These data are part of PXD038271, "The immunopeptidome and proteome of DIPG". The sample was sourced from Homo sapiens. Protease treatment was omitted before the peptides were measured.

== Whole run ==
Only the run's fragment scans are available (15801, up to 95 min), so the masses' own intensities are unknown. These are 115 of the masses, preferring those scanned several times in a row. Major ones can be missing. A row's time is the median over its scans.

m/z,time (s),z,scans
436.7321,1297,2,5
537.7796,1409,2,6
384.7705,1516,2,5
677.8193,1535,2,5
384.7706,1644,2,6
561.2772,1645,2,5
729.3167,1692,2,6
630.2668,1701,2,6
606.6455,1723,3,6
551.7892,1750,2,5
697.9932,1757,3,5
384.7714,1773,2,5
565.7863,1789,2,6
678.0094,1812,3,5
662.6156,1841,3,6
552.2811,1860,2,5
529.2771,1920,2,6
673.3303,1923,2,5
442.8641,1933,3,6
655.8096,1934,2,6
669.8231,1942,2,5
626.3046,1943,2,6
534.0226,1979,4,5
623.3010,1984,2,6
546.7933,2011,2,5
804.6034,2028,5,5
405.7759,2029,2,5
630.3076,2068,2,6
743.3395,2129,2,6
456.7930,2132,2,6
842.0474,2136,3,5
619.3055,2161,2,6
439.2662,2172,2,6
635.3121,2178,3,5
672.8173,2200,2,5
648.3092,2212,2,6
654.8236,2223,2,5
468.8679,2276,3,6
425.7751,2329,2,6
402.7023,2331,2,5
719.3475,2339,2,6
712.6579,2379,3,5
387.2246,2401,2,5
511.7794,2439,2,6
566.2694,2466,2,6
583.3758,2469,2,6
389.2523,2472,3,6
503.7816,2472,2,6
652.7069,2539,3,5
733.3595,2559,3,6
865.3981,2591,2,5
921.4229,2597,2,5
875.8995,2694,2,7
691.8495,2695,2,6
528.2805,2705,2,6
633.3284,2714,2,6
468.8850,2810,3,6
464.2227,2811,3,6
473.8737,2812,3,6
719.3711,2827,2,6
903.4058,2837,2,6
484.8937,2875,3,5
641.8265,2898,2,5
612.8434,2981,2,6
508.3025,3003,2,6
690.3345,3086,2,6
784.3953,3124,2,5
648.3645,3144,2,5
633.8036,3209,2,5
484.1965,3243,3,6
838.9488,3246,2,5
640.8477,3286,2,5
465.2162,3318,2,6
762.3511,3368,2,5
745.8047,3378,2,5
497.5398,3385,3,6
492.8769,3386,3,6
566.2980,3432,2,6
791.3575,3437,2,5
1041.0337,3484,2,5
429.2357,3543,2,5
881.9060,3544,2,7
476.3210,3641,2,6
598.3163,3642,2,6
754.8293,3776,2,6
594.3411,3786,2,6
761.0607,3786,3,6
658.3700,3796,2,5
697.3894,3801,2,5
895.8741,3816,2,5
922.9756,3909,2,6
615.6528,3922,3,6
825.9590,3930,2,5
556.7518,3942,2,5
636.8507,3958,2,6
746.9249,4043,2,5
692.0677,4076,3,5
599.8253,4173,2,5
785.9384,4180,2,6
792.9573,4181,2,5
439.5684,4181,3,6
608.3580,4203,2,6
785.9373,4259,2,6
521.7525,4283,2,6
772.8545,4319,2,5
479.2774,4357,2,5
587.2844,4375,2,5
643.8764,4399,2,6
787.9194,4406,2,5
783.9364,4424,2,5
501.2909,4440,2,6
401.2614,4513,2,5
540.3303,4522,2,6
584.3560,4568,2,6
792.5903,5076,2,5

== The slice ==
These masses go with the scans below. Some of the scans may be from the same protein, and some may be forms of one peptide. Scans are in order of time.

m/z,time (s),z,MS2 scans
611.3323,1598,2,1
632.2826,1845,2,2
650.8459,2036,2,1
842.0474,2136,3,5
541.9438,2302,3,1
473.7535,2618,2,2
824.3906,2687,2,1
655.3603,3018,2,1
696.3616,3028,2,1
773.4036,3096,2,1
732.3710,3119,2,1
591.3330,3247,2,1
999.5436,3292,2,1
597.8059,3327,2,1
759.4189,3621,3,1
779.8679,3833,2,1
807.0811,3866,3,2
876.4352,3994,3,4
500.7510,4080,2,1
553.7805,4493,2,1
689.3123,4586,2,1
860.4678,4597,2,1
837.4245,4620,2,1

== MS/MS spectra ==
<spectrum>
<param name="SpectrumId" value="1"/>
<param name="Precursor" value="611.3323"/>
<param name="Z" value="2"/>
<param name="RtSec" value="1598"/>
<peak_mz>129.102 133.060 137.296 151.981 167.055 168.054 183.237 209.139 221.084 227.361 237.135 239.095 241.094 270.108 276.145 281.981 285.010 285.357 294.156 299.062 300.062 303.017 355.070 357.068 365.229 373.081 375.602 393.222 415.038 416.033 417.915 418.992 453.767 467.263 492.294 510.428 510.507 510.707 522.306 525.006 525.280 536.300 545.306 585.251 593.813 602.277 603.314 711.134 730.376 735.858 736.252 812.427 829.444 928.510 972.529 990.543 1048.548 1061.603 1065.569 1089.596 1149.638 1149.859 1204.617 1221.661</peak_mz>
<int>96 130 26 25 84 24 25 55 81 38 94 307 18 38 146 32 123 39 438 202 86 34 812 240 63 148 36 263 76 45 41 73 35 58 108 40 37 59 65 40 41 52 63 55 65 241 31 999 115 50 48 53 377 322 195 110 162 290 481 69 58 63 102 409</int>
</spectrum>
Sequence: GVHVVKPGDTVN
Chance of being right: 99%
Peak annotations:
| m/z | ion |
|---|---|
| 1065.57 | y10 |
| 294.16 | b3 |
| 1221.66 | prec |
| 829.44 | y8 |
| 928.51 | y9 |
| 1061.60 | a11 |
| 393.22 | b4 |
| 602.28 | y6 |
| 972.53 | b10-18 |
| 1048.55 | y10-17 |
| 276.15 | b3-18 |
| 133.06 | y1 |
| 730.38 | y7 |
| 990.54 | b10 |
| 492.29 | b5 |
| 129.10 | a2 |
| 1089.60 | b11 |
| 365.23 | a4 |
| 545.31 | b11^2 |
| 585.25 | y6-17 |
| 812.43 | y8-17 |
| 536.30 | b11-18^2 |
| 270.11 | internal PGD |

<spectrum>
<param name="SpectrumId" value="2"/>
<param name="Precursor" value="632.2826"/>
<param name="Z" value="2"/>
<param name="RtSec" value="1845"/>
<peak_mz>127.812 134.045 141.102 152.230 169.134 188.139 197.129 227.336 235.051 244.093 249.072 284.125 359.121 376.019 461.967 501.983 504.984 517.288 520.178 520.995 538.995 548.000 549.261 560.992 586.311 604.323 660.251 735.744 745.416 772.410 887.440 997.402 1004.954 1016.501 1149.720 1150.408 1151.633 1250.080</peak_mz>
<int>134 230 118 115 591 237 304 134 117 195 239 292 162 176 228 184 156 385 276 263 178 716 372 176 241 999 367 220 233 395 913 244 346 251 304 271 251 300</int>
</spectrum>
Sequence: RAAAFSPADQDD
Chance of being right: 99%
Peak annotations:
| m/z | ion |
|---|---|
| 604.32 | b6 |
| 887.44 | b9 |
| 772.41 | b8 |
| 517.29 | b5 |
| 660.25 | y6 |
| 284.13 | internal PAD |
| 586.31 | b6-18 |
| 249.07 | y2 |
| 134.05 | y1 |
| 359.12 | y3-18 |

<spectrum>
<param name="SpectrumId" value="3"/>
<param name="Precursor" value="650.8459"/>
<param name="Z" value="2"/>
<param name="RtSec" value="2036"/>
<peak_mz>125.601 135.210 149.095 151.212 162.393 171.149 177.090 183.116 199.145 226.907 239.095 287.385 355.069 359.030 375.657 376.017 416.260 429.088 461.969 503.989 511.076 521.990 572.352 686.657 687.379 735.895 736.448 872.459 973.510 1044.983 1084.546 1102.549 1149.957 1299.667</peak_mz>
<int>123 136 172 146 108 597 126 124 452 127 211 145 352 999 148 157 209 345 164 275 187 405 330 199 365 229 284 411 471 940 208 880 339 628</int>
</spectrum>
Sequence: VVETGQDGVQIR
Chance of being right: 99%
Peak annotations:
| m/z | ion |
|---|---|
| 1102.55 | y10 |
| 171.15 | a2 |
| 973.51 | y9 |
| 199.15 | b2 |
| 872.46 | y8 |
| 687.38 | y6 |
| 572.35 | y5 |
| 416.26 | y3 |
| 1084.55 | y10-18 |

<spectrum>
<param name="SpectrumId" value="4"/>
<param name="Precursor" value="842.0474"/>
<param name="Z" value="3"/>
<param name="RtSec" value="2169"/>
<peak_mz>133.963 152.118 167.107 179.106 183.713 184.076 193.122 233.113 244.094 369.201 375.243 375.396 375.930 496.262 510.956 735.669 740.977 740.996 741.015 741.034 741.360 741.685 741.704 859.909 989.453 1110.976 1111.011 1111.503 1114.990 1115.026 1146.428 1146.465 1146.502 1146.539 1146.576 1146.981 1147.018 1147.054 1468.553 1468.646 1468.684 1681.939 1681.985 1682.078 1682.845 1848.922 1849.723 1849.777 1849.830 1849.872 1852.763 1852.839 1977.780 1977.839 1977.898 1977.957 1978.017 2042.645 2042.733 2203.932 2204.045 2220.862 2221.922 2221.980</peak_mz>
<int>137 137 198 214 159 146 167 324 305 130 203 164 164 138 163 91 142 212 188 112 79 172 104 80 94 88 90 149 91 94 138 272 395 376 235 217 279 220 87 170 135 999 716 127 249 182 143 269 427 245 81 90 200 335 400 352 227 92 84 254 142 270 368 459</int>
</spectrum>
Sequence: [Acetyl]-SDRKAVIKNADM[Oxidation]SEDMQQDAVD
Chance of being right: 45%
Other possibilities: SDRKAVIK[Acetyl]NADM[Oxidation]SEDMQQDAVD (10%)
Peak annotations under the best match:
| m/z | ion |
|---|---|
| 1849.83 | b16 |
| 1977.90 | b17 |
| 1146.50 | b20^2 |
| 1977.84 | y18-18 |
| 233.11 | y2 |
| 2203.93 | b19-17 |
| 1111.50 | b19^2 M+1 |
| 989.45 | b17^2 |
| 1111.01 | b19^2 |
| 859.91 | b15^2 |

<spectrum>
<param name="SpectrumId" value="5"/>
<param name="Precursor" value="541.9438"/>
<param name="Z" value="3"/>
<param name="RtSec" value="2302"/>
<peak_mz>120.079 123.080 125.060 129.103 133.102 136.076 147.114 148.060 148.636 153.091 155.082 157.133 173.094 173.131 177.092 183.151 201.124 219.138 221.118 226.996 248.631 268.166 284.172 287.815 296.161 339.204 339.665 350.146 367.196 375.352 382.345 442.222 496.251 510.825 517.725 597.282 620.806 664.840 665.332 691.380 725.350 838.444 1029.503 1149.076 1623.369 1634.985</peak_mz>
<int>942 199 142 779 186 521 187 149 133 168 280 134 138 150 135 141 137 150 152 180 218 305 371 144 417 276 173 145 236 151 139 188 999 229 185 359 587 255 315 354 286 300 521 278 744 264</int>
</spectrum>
Sequence: [Gln->pyro-Glu]-QALAQYQKDVPDHK
Chance of being right: 99%
Peak annotations:
| m/z | ion |
|---|---|
| 496.25 | y4 |
| 129.10 | y1-18 |
| 620.81 | y10-17^2 |
| 1029.50 | b9 |
| 136.08 | Y immonium |
| 296.16 | b3 |
| 284.17 | y2 |
| 268.17 | a3 |
| 838.44 | y7 |
| 155.08 | a2 |
| 339.20 | a4 |
| 664.84 | y11^2 |
| 367.20 | b4 |
| 248.63 | y4^2 |
| 147.11 | y1 |
| 350.15 | internal PDH |

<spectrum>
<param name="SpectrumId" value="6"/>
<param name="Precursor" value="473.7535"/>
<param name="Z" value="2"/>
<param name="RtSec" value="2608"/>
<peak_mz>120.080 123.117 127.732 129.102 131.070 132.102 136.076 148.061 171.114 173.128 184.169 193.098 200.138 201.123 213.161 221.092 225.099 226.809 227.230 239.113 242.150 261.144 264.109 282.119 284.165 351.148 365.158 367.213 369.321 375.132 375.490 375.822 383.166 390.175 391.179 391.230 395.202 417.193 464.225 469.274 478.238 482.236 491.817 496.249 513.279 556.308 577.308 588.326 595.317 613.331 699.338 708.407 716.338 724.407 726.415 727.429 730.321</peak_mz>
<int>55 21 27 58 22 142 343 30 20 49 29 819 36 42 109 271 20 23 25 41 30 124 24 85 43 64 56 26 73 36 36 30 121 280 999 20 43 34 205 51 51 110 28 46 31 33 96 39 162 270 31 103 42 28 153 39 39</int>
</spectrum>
Sequence: GYIGSHTVL
Chance of being right: 98%
Peak annotations:
| m/z | ion |
|---|---|
| 193.10 | a2 |
| 136.08 | Y immonium |
| 221.09 | b2 |
| 613.33 | y6 |
| 595.32 | y6-18 |
| 726.42 | y7 |
| 132.10 | y1 |
| 383.17 | internal GSHT |
| 213.16 | y2-18 |
| 708.41 | y7-18 |
| 282.12 | internal GSH |
| 469.27 | y4 |
| 173.13 | internal TV-28 |
| 395.20 | internal IGSH |
| 201.12 | internal TV |
| 716.34 | b7 |
| 239.11 | internal HT |
| 556.31 | y5 |
| 264.11 | internal GSH-18 |
| 225.10 | internal SH |
| 171.11 | internal IG |

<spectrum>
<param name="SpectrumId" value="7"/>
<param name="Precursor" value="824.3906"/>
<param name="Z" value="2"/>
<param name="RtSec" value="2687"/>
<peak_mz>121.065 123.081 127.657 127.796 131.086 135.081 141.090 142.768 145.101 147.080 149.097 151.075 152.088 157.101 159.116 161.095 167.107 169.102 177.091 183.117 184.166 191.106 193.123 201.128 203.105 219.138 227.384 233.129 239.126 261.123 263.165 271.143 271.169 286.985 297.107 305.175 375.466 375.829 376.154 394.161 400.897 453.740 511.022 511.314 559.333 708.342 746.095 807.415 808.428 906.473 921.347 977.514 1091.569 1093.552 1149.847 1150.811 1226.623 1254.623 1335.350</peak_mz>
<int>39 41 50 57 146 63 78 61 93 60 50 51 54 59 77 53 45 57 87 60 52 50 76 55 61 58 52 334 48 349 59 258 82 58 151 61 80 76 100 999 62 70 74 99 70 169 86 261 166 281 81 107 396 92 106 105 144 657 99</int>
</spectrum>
Sequence: SANLHGGAVVANYPYD
Chance of being right: 90%
Peak annotations:
| m/z | ion |
|---|---|
| 394.16 | y3 |
| 1254.62 | b13 |
| 1091.57 | b12 |
| 261.12 | internal YP |
| 233.13 | internal YP-28 |
| 906.47 | b10 |
| 807.42 | b9 |
| 708.34 | b8 |
| 297.11 | y2 |
| 1226.62 | a13 |
| 977.51 | b11 |
| 376.15 | y3-18 |
| 453.74 | b10^2 |

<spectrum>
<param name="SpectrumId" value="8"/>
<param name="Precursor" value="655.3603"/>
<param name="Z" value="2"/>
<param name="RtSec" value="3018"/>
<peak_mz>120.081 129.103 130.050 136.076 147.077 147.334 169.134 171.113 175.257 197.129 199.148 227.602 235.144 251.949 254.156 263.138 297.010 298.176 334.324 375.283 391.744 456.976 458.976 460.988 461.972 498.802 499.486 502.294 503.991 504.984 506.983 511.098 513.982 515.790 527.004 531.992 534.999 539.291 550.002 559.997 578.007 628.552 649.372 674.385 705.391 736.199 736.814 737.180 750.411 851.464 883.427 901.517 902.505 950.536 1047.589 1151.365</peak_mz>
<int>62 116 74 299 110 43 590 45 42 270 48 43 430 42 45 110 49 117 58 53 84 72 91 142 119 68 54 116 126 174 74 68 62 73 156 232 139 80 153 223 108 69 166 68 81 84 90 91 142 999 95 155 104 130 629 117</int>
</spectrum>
Sequence: YVPVTTFKNLQ
Chance of being right: 99%
Peak annotations:
| m/z | ion |
|---|---|
| 851.46 | y7 |
| 1047.59 | y9 |
| 169.13 | internal VP-28 |
| 235.14 | a2 |
| 136.08 | Y immonium |
| 197.13 | internal VP |
| 649.37 | y5 |
| 750.41 | y6 |
| 950.54 | y8 |
| 298.18 | internal PVT |
| 502.29 | y4 |
| 263.14 | b2 |
| 147.08 | y1 |
| 130.05 | y1-17 |
| 515.79 | y9-17^2 |
| 674.39 | internal PVTTFK |
| 120.08 | F immonium |

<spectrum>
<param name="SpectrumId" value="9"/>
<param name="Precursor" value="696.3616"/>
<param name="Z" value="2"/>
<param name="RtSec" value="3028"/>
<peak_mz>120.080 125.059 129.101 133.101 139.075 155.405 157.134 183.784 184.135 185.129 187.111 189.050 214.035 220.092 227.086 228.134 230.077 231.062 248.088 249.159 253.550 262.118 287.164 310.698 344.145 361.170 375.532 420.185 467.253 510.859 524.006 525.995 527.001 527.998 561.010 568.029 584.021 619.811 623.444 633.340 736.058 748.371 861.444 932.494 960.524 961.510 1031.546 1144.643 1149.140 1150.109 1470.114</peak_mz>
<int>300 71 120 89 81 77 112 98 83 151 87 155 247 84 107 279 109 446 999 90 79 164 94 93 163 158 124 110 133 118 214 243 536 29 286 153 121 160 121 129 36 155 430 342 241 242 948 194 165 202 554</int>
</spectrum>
Sequence: FNSGKVDIVAIND
Chance of being right: 99%
Peak annotations:
| m/z | ion |
|---|---|
| 248.09 | y2 |
| 1031.55 | b10 |
| 231.06 | y2-17 |
| 861.44 | b8 |
| 120.08 | F immonium |
| 228.13 | internal IN |
| 960.52 | b9 |
| 1144.64 | b11 |
| 262.12 | b2 |
| 344.15 | y3-17 |
| 361.17 | y3 |
| 748.37 | b7 |
| 185.13 | internal AI |
| 633.34 | b6 |
| 157.13 | internal AI-28 |
| 230.08 | y2-18 |

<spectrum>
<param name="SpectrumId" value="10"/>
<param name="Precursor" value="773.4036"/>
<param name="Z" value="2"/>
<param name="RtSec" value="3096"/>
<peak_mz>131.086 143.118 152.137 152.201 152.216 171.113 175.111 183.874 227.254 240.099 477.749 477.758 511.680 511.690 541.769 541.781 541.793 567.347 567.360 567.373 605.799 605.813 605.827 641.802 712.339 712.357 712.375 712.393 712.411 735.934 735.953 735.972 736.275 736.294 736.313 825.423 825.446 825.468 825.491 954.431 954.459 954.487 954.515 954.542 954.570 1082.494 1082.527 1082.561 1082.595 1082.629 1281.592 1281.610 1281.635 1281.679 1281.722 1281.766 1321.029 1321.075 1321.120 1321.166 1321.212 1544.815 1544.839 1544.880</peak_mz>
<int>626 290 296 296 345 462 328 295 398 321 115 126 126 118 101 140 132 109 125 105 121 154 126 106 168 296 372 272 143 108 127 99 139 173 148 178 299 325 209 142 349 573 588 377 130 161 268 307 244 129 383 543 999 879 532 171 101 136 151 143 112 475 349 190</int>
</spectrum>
Sequence: GIQRAADIEQQAVF
Chance of being right: 99%
Peak annotations:
| m/z | ion |
|---|---|
| 1281.64 | b12 |
| 954.49 | b9 |
| 171.11 | b2 |
| 712.38 | b7 |
| 825.47 | b8 |
| 1082.56 | b10 |
| 143.12 | a2 |
| 605.81 | b11^2 |
| 541.78 | b10^2 |
| 477.76 | b9^2 |

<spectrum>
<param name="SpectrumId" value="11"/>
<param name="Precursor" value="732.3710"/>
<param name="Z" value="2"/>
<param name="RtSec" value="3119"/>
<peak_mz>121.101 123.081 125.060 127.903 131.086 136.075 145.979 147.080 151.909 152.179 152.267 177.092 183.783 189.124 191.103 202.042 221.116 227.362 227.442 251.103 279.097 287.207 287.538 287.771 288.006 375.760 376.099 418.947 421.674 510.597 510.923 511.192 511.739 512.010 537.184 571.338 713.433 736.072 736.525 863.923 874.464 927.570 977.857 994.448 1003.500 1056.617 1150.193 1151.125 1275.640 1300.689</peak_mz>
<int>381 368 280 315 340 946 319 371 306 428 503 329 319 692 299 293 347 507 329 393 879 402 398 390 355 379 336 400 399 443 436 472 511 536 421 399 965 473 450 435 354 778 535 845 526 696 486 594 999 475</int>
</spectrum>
Sequence: YDEETLSRPLAVA
Chance of being right: 99%
Peak annotations:
| m/z | ion |
|---|---|
| 1275.64 | b11 |
| 713.43 | y7 |
| 136.08 | Y immonium |
| 279.10 | b2 |
| 994.45 | b8 |
| 927.57 | y9 |
| 1056.62 | y10 |
| 189.12 | y2 |
| 1300.69 | y12 |
| 537.18 | b4 |
| 251.10 | a2 |

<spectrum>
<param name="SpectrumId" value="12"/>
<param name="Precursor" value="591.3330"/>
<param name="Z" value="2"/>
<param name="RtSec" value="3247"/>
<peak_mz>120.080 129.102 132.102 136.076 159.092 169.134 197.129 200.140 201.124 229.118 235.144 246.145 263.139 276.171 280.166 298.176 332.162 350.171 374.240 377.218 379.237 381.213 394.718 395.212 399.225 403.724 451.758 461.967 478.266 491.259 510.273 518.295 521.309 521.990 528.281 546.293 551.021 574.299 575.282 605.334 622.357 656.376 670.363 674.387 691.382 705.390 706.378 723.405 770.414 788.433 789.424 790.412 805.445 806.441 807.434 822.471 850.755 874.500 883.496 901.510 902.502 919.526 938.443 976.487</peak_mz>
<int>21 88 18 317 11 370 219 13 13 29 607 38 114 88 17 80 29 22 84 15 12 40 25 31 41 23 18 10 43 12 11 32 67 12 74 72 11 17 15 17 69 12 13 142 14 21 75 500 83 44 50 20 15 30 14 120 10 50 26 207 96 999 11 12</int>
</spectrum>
Compared with scan 8, the neutral mass is about 128.05 Da lighter. The peaks in common include scan 8's b2. Shifted by that mass: that scan's y4 to 374.24 (y3 here), y5 to 521.31 (y4 here), y6 to 622.36 (y5 here), y7 to 723.41 (y6 here), y8 to 822.47 (y7 here).
Sequence: YVPVTTFKNL
Chance of being right: 99%
Peak annotations:
| m/z | ion |
|---|---|
| 919.53 | y8 |
| 235.14 | a2 |
| 723.41 | y6 |
| 169.13 | internal VP-28 |
| 136.08 | Y immonium |
| 197.13 | internal VP |
| 901.51 | y8-18 |
| 674.39 | internal PVTTFK |
| 822.47 | y7 |
| 263.14 | b2 |
| 902.50 | y8-17 |
| 276.17 | internal FK |
| 374.24 | y3 |
| 298.18 | internal PVT |
| 706.38 | y6-17 |
| 546.29 | internal PVTTF |
| 622.36 | y5 |
| 521.31 | y4 |
| 478.27 | internal TTFK |
| 399.23 | internal PVTT |
| 246.15 | y2 |
| 229.12 | y2-17 |
| 332.16 | internal TTF-18 |
| 350.17 | internal TTF |
| 120.08 | F immonium |
| 705.39 | y6-18 |
| 790.41 | b7-18 |
| 132.10 | y1 |
| 451.76 | y8-17^2 |
| 280.17 | internal PVT-18 |
| 605.33 | y5-17 |
| 805.45 | y7-17 |
| 377.22 | internal TFK |
| 201.12 | internal VT |
| 491.26 | internal TFKN |

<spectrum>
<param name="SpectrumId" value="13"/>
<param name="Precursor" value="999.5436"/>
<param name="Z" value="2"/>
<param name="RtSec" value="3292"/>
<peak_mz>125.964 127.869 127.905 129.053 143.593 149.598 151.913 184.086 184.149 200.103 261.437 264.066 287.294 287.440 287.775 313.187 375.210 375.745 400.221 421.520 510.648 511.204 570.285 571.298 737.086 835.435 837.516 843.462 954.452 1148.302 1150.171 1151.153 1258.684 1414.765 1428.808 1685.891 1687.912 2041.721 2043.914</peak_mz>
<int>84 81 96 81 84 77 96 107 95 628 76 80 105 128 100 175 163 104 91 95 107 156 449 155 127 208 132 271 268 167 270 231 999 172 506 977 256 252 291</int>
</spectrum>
Sequence: AQLPSSGVPRLGPPAPNGPSV
Chance of being right: 90%
Peak annotations:
| m/z | ion |
|---|---|
| 1258.68 | y13 |
| 1685.89 | y18 |
| 200.10 | b2 |
| 1428.81 | b15 |
| 570.29 | y6 |
| 843.46 | y18^2 |
| 835.44 | y9 |
| 313.19 | b3 |
| 1414.77 | y15 |

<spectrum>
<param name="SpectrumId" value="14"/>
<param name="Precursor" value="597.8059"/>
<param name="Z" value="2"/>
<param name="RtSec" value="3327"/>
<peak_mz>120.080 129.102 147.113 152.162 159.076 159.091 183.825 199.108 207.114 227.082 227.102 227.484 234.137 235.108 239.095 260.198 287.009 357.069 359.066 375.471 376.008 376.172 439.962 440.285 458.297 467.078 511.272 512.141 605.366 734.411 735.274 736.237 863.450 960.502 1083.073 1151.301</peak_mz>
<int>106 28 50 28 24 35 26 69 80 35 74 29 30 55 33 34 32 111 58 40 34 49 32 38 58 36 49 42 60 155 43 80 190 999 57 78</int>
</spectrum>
Sequence: FSPEEFPTLK
Chance of being right: 99%
Peak annotations:
| m/z | ion |
|---|---|
| 960.50 | y8 |
| 863.45 | y7 |
| 734.41 | y6 |
| 120.08 | F immonium |
| 207.11 | a2 |
| 227.10 | internal PE |
| 199.11 | internal PT |
| 605.37 | y5 |
| 458.30 | y4 |
| 235.11 | b2 |
| 147.11 | y1 |
| 440.29 | y4-18 |
| 260.20 | y2 |
| 129.10 | y1-18 |

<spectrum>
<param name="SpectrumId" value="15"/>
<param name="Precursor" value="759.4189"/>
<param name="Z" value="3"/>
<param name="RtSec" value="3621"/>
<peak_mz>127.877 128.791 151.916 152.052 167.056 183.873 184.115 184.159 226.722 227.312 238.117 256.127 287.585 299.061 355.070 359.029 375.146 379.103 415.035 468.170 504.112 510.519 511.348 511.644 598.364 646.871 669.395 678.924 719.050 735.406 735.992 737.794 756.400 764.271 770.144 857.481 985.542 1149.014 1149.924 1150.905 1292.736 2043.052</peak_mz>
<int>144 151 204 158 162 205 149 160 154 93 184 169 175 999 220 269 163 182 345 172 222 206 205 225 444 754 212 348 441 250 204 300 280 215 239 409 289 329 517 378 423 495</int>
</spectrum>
Sequence: [Acetyl]-SVPSALMKQPPIQSTAGAVPVR
Chance of being right: 60%
Peak annotations:
| m/z | ion |
|---|---|
| 646.87 | y13^2 |
| 598.36 | y6 |
| 1292.74 | y13 |
| 857.48 | y9 |
| 985.54 | y10 |
| 669.40 | y7 |
| 238.12 | internal PSA-18 |
| 256.13 | internal PSA |

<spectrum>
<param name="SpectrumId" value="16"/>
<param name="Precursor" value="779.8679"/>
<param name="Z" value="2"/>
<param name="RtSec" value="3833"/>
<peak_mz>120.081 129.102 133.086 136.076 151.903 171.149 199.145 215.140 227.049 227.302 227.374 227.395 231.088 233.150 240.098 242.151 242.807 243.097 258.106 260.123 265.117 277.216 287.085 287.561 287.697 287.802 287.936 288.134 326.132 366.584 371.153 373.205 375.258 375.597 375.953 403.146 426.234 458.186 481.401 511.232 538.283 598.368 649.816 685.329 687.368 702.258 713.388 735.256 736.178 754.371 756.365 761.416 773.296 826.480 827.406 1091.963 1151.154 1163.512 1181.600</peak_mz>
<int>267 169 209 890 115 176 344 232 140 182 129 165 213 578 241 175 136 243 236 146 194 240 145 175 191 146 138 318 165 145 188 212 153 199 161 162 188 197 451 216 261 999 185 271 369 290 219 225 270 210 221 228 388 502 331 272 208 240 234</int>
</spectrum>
Sequence: [Acetyl]-AEQSDEAVKYYTL
Chance of being right: 99%
Peak annotations:
| m/z | ion |
|---|---|
| 136.08 | Y immonium |
| 233.15 | y2 |
| 773.30 | b7 |
| 687.37 | y5 |
| 702.26 | b6 |
| 243.10 | b2 |
| 1163.51 | b10 |
| 215.14 | y2-18 |
| 458.19 | b4 |
| 371.15 | b3 |
| 649.82 | y11-18^2 |
| 403.15 | internal SDEA |

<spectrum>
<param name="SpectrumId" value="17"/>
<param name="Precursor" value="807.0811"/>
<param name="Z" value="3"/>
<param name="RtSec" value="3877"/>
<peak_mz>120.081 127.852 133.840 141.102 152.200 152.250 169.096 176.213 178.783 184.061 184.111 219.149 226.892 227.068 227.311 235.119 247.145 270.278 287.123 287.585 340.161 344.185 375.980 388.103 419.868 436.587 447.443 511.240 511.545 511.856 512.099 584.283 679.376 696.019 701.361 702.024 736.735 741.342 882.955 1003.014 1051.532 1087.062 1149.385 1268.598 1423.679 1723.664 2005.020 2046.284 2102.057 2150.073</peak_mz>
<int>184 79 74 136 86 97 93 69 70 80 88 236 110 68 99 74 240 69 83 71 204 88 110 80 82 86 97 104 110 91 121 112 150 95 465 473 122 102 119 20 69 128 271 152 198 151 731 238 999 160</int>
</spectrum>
Sequence: FVAPPGNISLPKLDEQEPFPHS
Chance of being right: 90%
Peak annotations:
| m/z | ion |
|---|---|
| 2102.06 | y19 |
| 2005.02 | y18 |
| 701.36 | y19^3 |
| 247.15 | b2 |
| 219.15 | a2 |
| 340.16 | y3 |
| 1423.68 | y12 |
| 120.08 | F immonium |
| 1087.06 | y20^2 |
| 584.28 | y5 |
| 1051.53 | y19^2 |
| 1003.01 | y18^2 |

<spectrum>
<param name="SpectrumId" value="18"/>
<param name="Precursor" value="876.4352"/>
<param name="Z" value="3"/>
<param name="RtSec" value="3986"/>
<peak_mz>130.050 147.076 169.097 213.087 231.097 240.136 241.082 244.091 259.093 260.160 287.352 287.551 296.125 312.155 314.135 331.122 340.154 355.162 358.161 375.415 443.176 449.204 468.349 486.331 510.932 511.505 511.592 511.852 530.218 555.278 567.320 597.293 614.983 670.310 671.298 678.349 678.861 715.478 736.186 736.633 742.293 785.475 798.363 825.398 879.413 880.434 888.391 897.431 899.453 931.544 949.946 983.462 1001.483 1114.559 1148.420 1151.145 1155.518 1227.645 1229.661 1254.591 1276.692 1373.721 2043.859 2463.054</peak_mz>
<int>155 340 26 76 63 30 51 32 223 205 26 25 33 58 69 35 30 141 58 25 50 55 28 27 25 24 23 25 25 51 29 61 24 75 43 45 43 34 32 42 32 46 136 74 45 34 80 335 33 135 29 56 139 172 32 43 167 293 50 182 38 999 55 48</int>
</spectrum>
Sequence: EEVPAADLSDQVPDTESETKILLQ
Chance of being right: 90%
Peak annotations:
| m/z | ion |
|---|---|
| 1373.72 | y12 |
| 147.08 | y1 |
| 259.09 | b2 |
| 260.16 | y2 |
| 1254.59 | b12 |
| 1155.52 | b11 |
| 130.05 | y1-17 |
| 355.16 | internal PAAD |
| 931.54 | y8 |
| 213.09 | internal PD |
| 825.40 | b8 |
| 314.14 | internal PDT |
| 231.10 | a2 |
| 597.29 | b6 |
| 358.16 | b3 |
| 312.16 | internal VPD |
| 555.28 | internal PAADLS |
| 241.08 | b2-18 |
| 443.18 | internal PDTE |
| 678.35 | y12-18^2 |
| 331.12 | internal SDQ |
| 715.48 | y6 |
| 296.13 | internal PDT-18 |
| 244.09 | internal DQ |
| 240.14 | internal PAA |
| 340.15 | b3-18 |
| 486.33 | y4 |
| 169.10 | internal PA |

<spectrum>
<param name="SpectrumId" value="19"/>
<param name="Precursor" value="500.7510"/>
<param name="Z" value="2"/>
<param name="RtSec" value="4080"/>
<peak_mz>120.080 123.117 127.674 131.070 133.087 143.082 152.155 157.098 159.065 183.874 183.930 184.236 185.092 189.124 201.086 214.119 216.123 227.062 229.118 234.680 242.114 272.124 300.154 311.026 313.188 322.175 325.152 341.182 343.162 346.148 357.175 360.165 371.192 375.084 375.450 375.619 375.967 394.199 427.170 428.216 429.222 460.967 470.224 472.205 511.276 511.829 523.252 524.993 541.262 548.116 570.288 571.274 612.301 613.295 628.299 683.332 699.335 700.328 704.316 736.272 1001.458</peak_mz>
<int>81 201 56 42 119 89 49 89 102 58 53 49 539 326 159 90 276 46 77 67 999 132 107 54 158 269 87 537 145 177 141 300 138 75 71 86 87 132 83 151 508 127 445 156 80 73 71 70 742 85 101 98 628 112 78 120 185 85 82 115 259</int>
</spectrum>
Sequence: [Acetyl]-AAGVEAAAEVA
Chance of being right: 99%
Peak annotations:
| m/z | ion |
|---|---|
| 242.11 | b3 |
| 541.26 | b6 |
| 612.30 | b7 |
| 185.09 | b2 |
| 341.18 | b4 |
| 470.22 | b5 |
| 189.12 | y2 |
| 201.09 | internal EA |
| 313.19 | a4 |
| 343.16 | internal EAAA |
| 357.18 | internal AGVE |
| 371.19 | y4-18 |
| 272.12 | internal EAA |
| 683.33 | b8 |
| 300.15 | y3-18 |
| 214.12 | a3 |
| 143.08 | internal AA |
| 157.10 | a2 |
| 229.12 | internal VE |
| 523.25 | b6-18 |

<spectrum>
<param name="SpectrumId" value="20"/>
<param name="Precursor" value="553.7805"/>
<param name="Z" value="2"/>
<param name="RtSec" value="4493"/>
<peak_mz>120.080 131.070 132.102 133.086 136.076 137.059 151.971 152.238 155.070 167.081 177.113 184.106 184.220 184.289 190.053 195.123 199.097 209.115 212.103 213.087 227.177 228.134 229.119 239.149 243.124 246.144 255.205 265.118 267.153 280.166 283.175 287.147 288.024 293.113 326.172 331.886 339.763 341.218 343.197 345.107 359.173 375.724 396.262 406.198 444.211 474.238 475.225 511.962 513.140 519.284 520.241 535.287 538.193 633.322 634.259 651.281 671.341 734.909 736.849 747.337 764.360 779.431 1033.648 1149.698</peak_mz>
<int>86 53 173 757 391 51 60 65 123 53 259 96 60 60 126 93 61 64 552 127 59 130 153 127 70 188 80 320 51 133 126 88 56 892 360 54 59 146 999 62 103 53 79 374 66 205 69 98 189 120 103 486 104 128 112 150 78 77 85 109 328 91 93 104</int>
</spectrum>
Sequence: YEILNMPNL
Chance of being right: 99%
Peak annotations:
| m/z | ion |
|---|---|
| 343.20 | y3 |
| 293.11 | b2 |
| 212.10 | internal PN |
| 136.08 | Y immonium |
| 406.20 | b3 |
| 326.17 | y3-17 |
| 764.36 | b6 |
| 265.12 | a2 |
| 474.24 | y4 |
| 246.14 | y2 |
| 132.10 | y1 |
| 229.12 | y2-17 |
| 341.22 | internal ILN |
| 228.13 | y2-18 |
| 633.32 | b5 |
| 519.28 | b4 |
| 747.34 | b6-17 |
| 359.17 | internal LNM |
| 184.11 | internal PN-28 |
| 227.18 | internal IL |

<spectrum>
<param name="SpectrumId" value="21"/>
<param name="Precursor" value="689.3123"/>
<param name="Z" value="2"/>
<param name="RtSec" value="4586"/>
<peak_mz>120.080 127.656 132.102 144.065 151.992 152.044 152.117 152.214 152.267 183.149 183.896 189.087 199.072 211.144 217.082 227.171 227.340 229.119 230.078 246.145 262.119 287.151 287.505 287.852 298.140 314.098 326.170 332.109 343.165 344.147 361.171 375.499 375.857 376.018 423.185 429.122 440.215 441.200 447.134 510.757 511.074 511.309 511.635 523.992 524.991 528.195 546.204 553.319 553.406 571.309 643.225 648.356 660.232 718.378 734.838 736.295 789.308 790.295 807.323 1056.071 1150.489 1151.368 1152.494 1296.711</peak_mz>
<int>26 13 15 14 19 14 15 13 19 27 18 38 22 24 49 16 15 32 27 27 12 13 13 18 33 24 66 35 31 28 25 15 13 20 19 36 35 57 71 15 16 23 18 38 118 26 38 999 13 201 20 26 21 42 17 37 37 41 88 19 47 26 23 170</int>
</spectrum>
Sequence: DTDDVNFPIDNL
Chance of being right: 99%
Peak annotations:
| m/z | ion |
|---|---|
| 571.31 | y5 |
| 807.32 | b7 |
| 447.13 | b4 |
| 326.17 | internal PID |
| 217.08 | b2 |
| 718.38 | y6 |
| 790.30 | b7-17 |
| 546.20 | b5 |
| 189.09 | a2 |
| 789.31 | b7-18 |
| 429.12 | b4-18 |
| 332.11 | b3 |
| 440.22 | internal PIDN |
| 229.12 | y2-17 |
| 343.17 | y3-18 |
| 344.15 | y3-17 |
| 246.15 | y2 |
| 528.20 | b5-18 |
| 120.08 | F immonium |
| 361.17 | y3 |
| 314.10 | b3-18 |
| 199.07 | b2-18 |
| 643.23 | b6-17 |
| 132.10 | y1 |

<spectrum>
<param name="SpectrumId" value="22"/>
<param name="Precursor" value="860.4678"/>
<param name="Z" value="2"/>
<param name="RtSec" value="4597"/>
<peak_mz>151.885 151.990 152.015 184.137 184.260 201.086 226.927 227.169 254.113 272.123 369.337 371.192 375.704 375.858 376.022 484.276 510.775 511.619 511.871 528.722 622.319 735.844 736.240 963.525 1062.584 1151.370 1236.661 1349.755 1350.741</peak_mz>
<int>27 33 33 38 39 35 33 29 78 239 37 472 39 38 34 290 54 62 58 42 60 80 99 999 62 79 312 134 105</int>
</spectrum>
Sequence: [Acetyl]-ASAVLSSVPTTASRFAL
Chance of being right: 90%
Peak annotations:
| m/z | ion |
|---|---|
| 963.53 | y9 |
| 371.19 | b4 |
| 1236.66 | y12 |
| 484.28 | b5 |
| 272.12 | b3 |
| 1349.76 | y13 |
| 254.11 | b3-18 |
| 1062.58 | y10 |
| 201.09 | b2 |

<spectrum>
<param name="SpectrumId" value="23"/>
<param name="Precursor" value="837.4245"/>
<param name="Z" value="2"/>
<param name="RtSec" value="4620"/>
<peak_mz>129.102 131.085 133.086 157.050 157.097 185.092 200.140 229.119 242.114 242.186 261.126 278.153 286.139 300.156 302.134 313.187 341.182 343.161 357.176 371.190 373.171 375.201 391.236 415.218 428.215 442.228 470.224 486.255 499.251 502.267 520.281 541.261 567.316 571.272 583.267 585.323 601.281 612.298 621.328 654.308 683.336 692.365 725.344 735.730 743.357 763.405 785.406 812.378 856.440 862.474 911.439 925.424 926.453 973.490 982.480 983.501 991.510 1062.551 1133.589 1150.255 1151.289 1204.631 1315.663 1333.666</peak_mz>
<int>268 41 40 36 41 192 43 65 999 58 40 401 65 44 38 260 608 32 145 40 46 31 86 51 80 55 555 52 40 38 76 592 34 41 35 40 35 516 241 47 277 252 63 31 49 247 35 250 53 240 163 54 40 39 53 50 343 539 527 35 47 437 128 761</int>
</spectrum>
Compared with scan 19, this peptide measures about 673.35 Da heavier. Recurring here: that scan's b2, b3, b4, b5, b6, b7 and b8. Shifted by that mass: scan 19's y2 to 862.47 (y8 here).
Sequence: [Acetyl]-AAGVEAAAEVAATEIKM
Chance of being right: 99%
Peak annotations:
| m/z | ion |
|---|---|
| 242.11 | b3 |
| 1333.67 | y13 |
| 341.18 | b4 |
| 541.26 | b6 |
| 470.22 | b5 |
| 1062.55 | y10 |
| 1133.59 | y11 |
| 612.30 | b7 |
| 1204.63 | y12 |
| 278.15 | y2 |
| 991.51 | y9 |
| 683.34 | b8 |
| 313.19 | a4 |
| 692.37 | y6 |
| 812.38 | b9 |
| 763.41 | y7 |
| 621.33 | y5 |
| 862.47 | y8 |
| 185.09 | b2 |
| 911.44 | b10 |
| 357.18 | internal AGVE |
| 1315.66 | y13-18 |
| 391.24 | y3 |
| 520.28 | y4 |
| 286.14 | internal GVE |
| 229.12 | internal VE |
| 242.19 | internal IK |
| 442.23 | a5 |
| 982.48 | b11 |
| 415.22 | internal ATEI |
| 373.17 | internal AATE |
| 300.16 | internal VEA |
| 157.10 | a2 |
| 261.13 | y2-17 |
| 371.19 | internal VEAA |
| 502.27 | y4-18 |
| 302.13 | internal ATE |
| 343.16 | internal EAAA |

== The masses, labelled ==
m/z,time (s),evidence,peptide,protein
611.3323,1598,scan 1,GVHVVKPGDTVN,"spa of Staphylococcus aureus, a contaminant"
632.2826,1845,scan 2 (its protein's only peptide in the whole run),RAAAFSPADQDD,SH3BP4 (rests on one peptide)
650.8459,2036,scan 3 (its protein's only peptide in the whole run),VVETGQDGVQIR,GPATCH4 (rests on one peptide)
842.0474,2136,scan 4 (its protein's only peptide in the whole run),[Acetyl]-SDRKAVIKNADM[Oxidation]SEDMQQDAVD (only a guess),"DYNLL2, if the peptide is right (rests on one peptide)"
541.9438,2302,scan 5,[Gln->pyro-Glu]-QALAQYQKDVPDHK,"C3 of Bos taurus, a contaminant"
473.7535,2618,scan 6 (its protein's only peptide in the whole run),GYIGSHTVL,GALE (rests on one peptide)
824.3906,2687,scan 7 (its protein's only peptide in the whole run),SANLHGGAVVANYPYD,CPN1 (rests on one peptide)
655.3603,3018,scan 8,YVPVTTFKNLQ,RPL31
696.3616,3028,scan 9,FNSGKVDIVAIND,GAPDH
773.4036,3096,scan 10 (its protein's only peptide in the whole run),GIQRAADIEQQAVF,F5 (rests on one peptide)
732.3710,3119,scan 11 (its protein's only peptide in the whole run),YDEETLSRPLAVA,SMPD1 (rests on one peptide)
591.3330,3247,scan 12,YVPVTTFKNL,RPL31
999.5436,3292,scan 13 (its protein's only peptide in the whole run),AQLPSSGVPRLGPPAPNGPSV,TSC22D4 (rests on one peptide)
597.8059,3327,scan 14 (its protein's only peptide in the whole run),FSPEEFPTLK,PRRC2B (rests on one peptide)
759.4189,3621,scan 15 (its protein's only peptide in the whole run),[Acetyl]-SVPSALMKQPPIQSTAGAVPVR (uncertain),"MFAP1, if the peptide is right (rests on one peptide)"
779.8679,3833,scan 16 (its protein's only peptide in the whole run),[Acetyl]-AEQSDEAVKYYTL,CYB5A (rests on one peptide)
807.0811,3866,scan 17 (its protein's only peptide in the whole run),FVAPPGNISLPKLDEQEPFPHS,GATC (rests on one peptide)
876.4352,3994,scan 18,EEVPAADLSDQVPDTESETKILLQ,"C3 of Bos taurus, a contaminant"
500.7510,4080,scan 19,[Acetyl]-AAGVEAAAEVA,HNRNPM
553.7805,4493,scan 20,YEILNMPNL,"spa of Staphylococcus aureus, a contaminant"
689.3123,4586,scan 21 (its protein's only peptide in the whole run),DTDDVNFPIDNL,ATP1A1 (rests on one peptide)
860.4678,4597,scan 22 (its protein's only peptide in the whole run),[Acetyl]-ASAVLSSVPTTASRFAL,GKAP1 (rests on one peptide)
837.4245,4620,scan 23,[Acetyl]-AAGVEAAAEVAATEIKM,HNRNPM

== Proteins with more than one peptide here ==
- Scans 1 and 20: 2 peptides of Immunoglobulin G-binding protein A (spa, P38507, Staphylococcus aureus), a common contaminant. These scans cover residues 109-117 and 413-424 of its 508 residues.
- Scans 5 and 18: 2 peptides of Complement C3 (C3, Q2UVX4, Bos taurus), a common contaminant. These scans cover residues 959-982 and 1276-1289 of its 1661 residues.
- Scans 8 and 12: 2 peptides of Large ribosomal subunit protein eL31 (RPL31, P62899). These scans cover residues 108-118 of its 125 residues.
- Scans 19 and 23: 2 peptides of Heterogeneous nuclear ribonucleoprotein M (HNRNPM, P52272). These scans cover residues 2-18 of its 730 residues.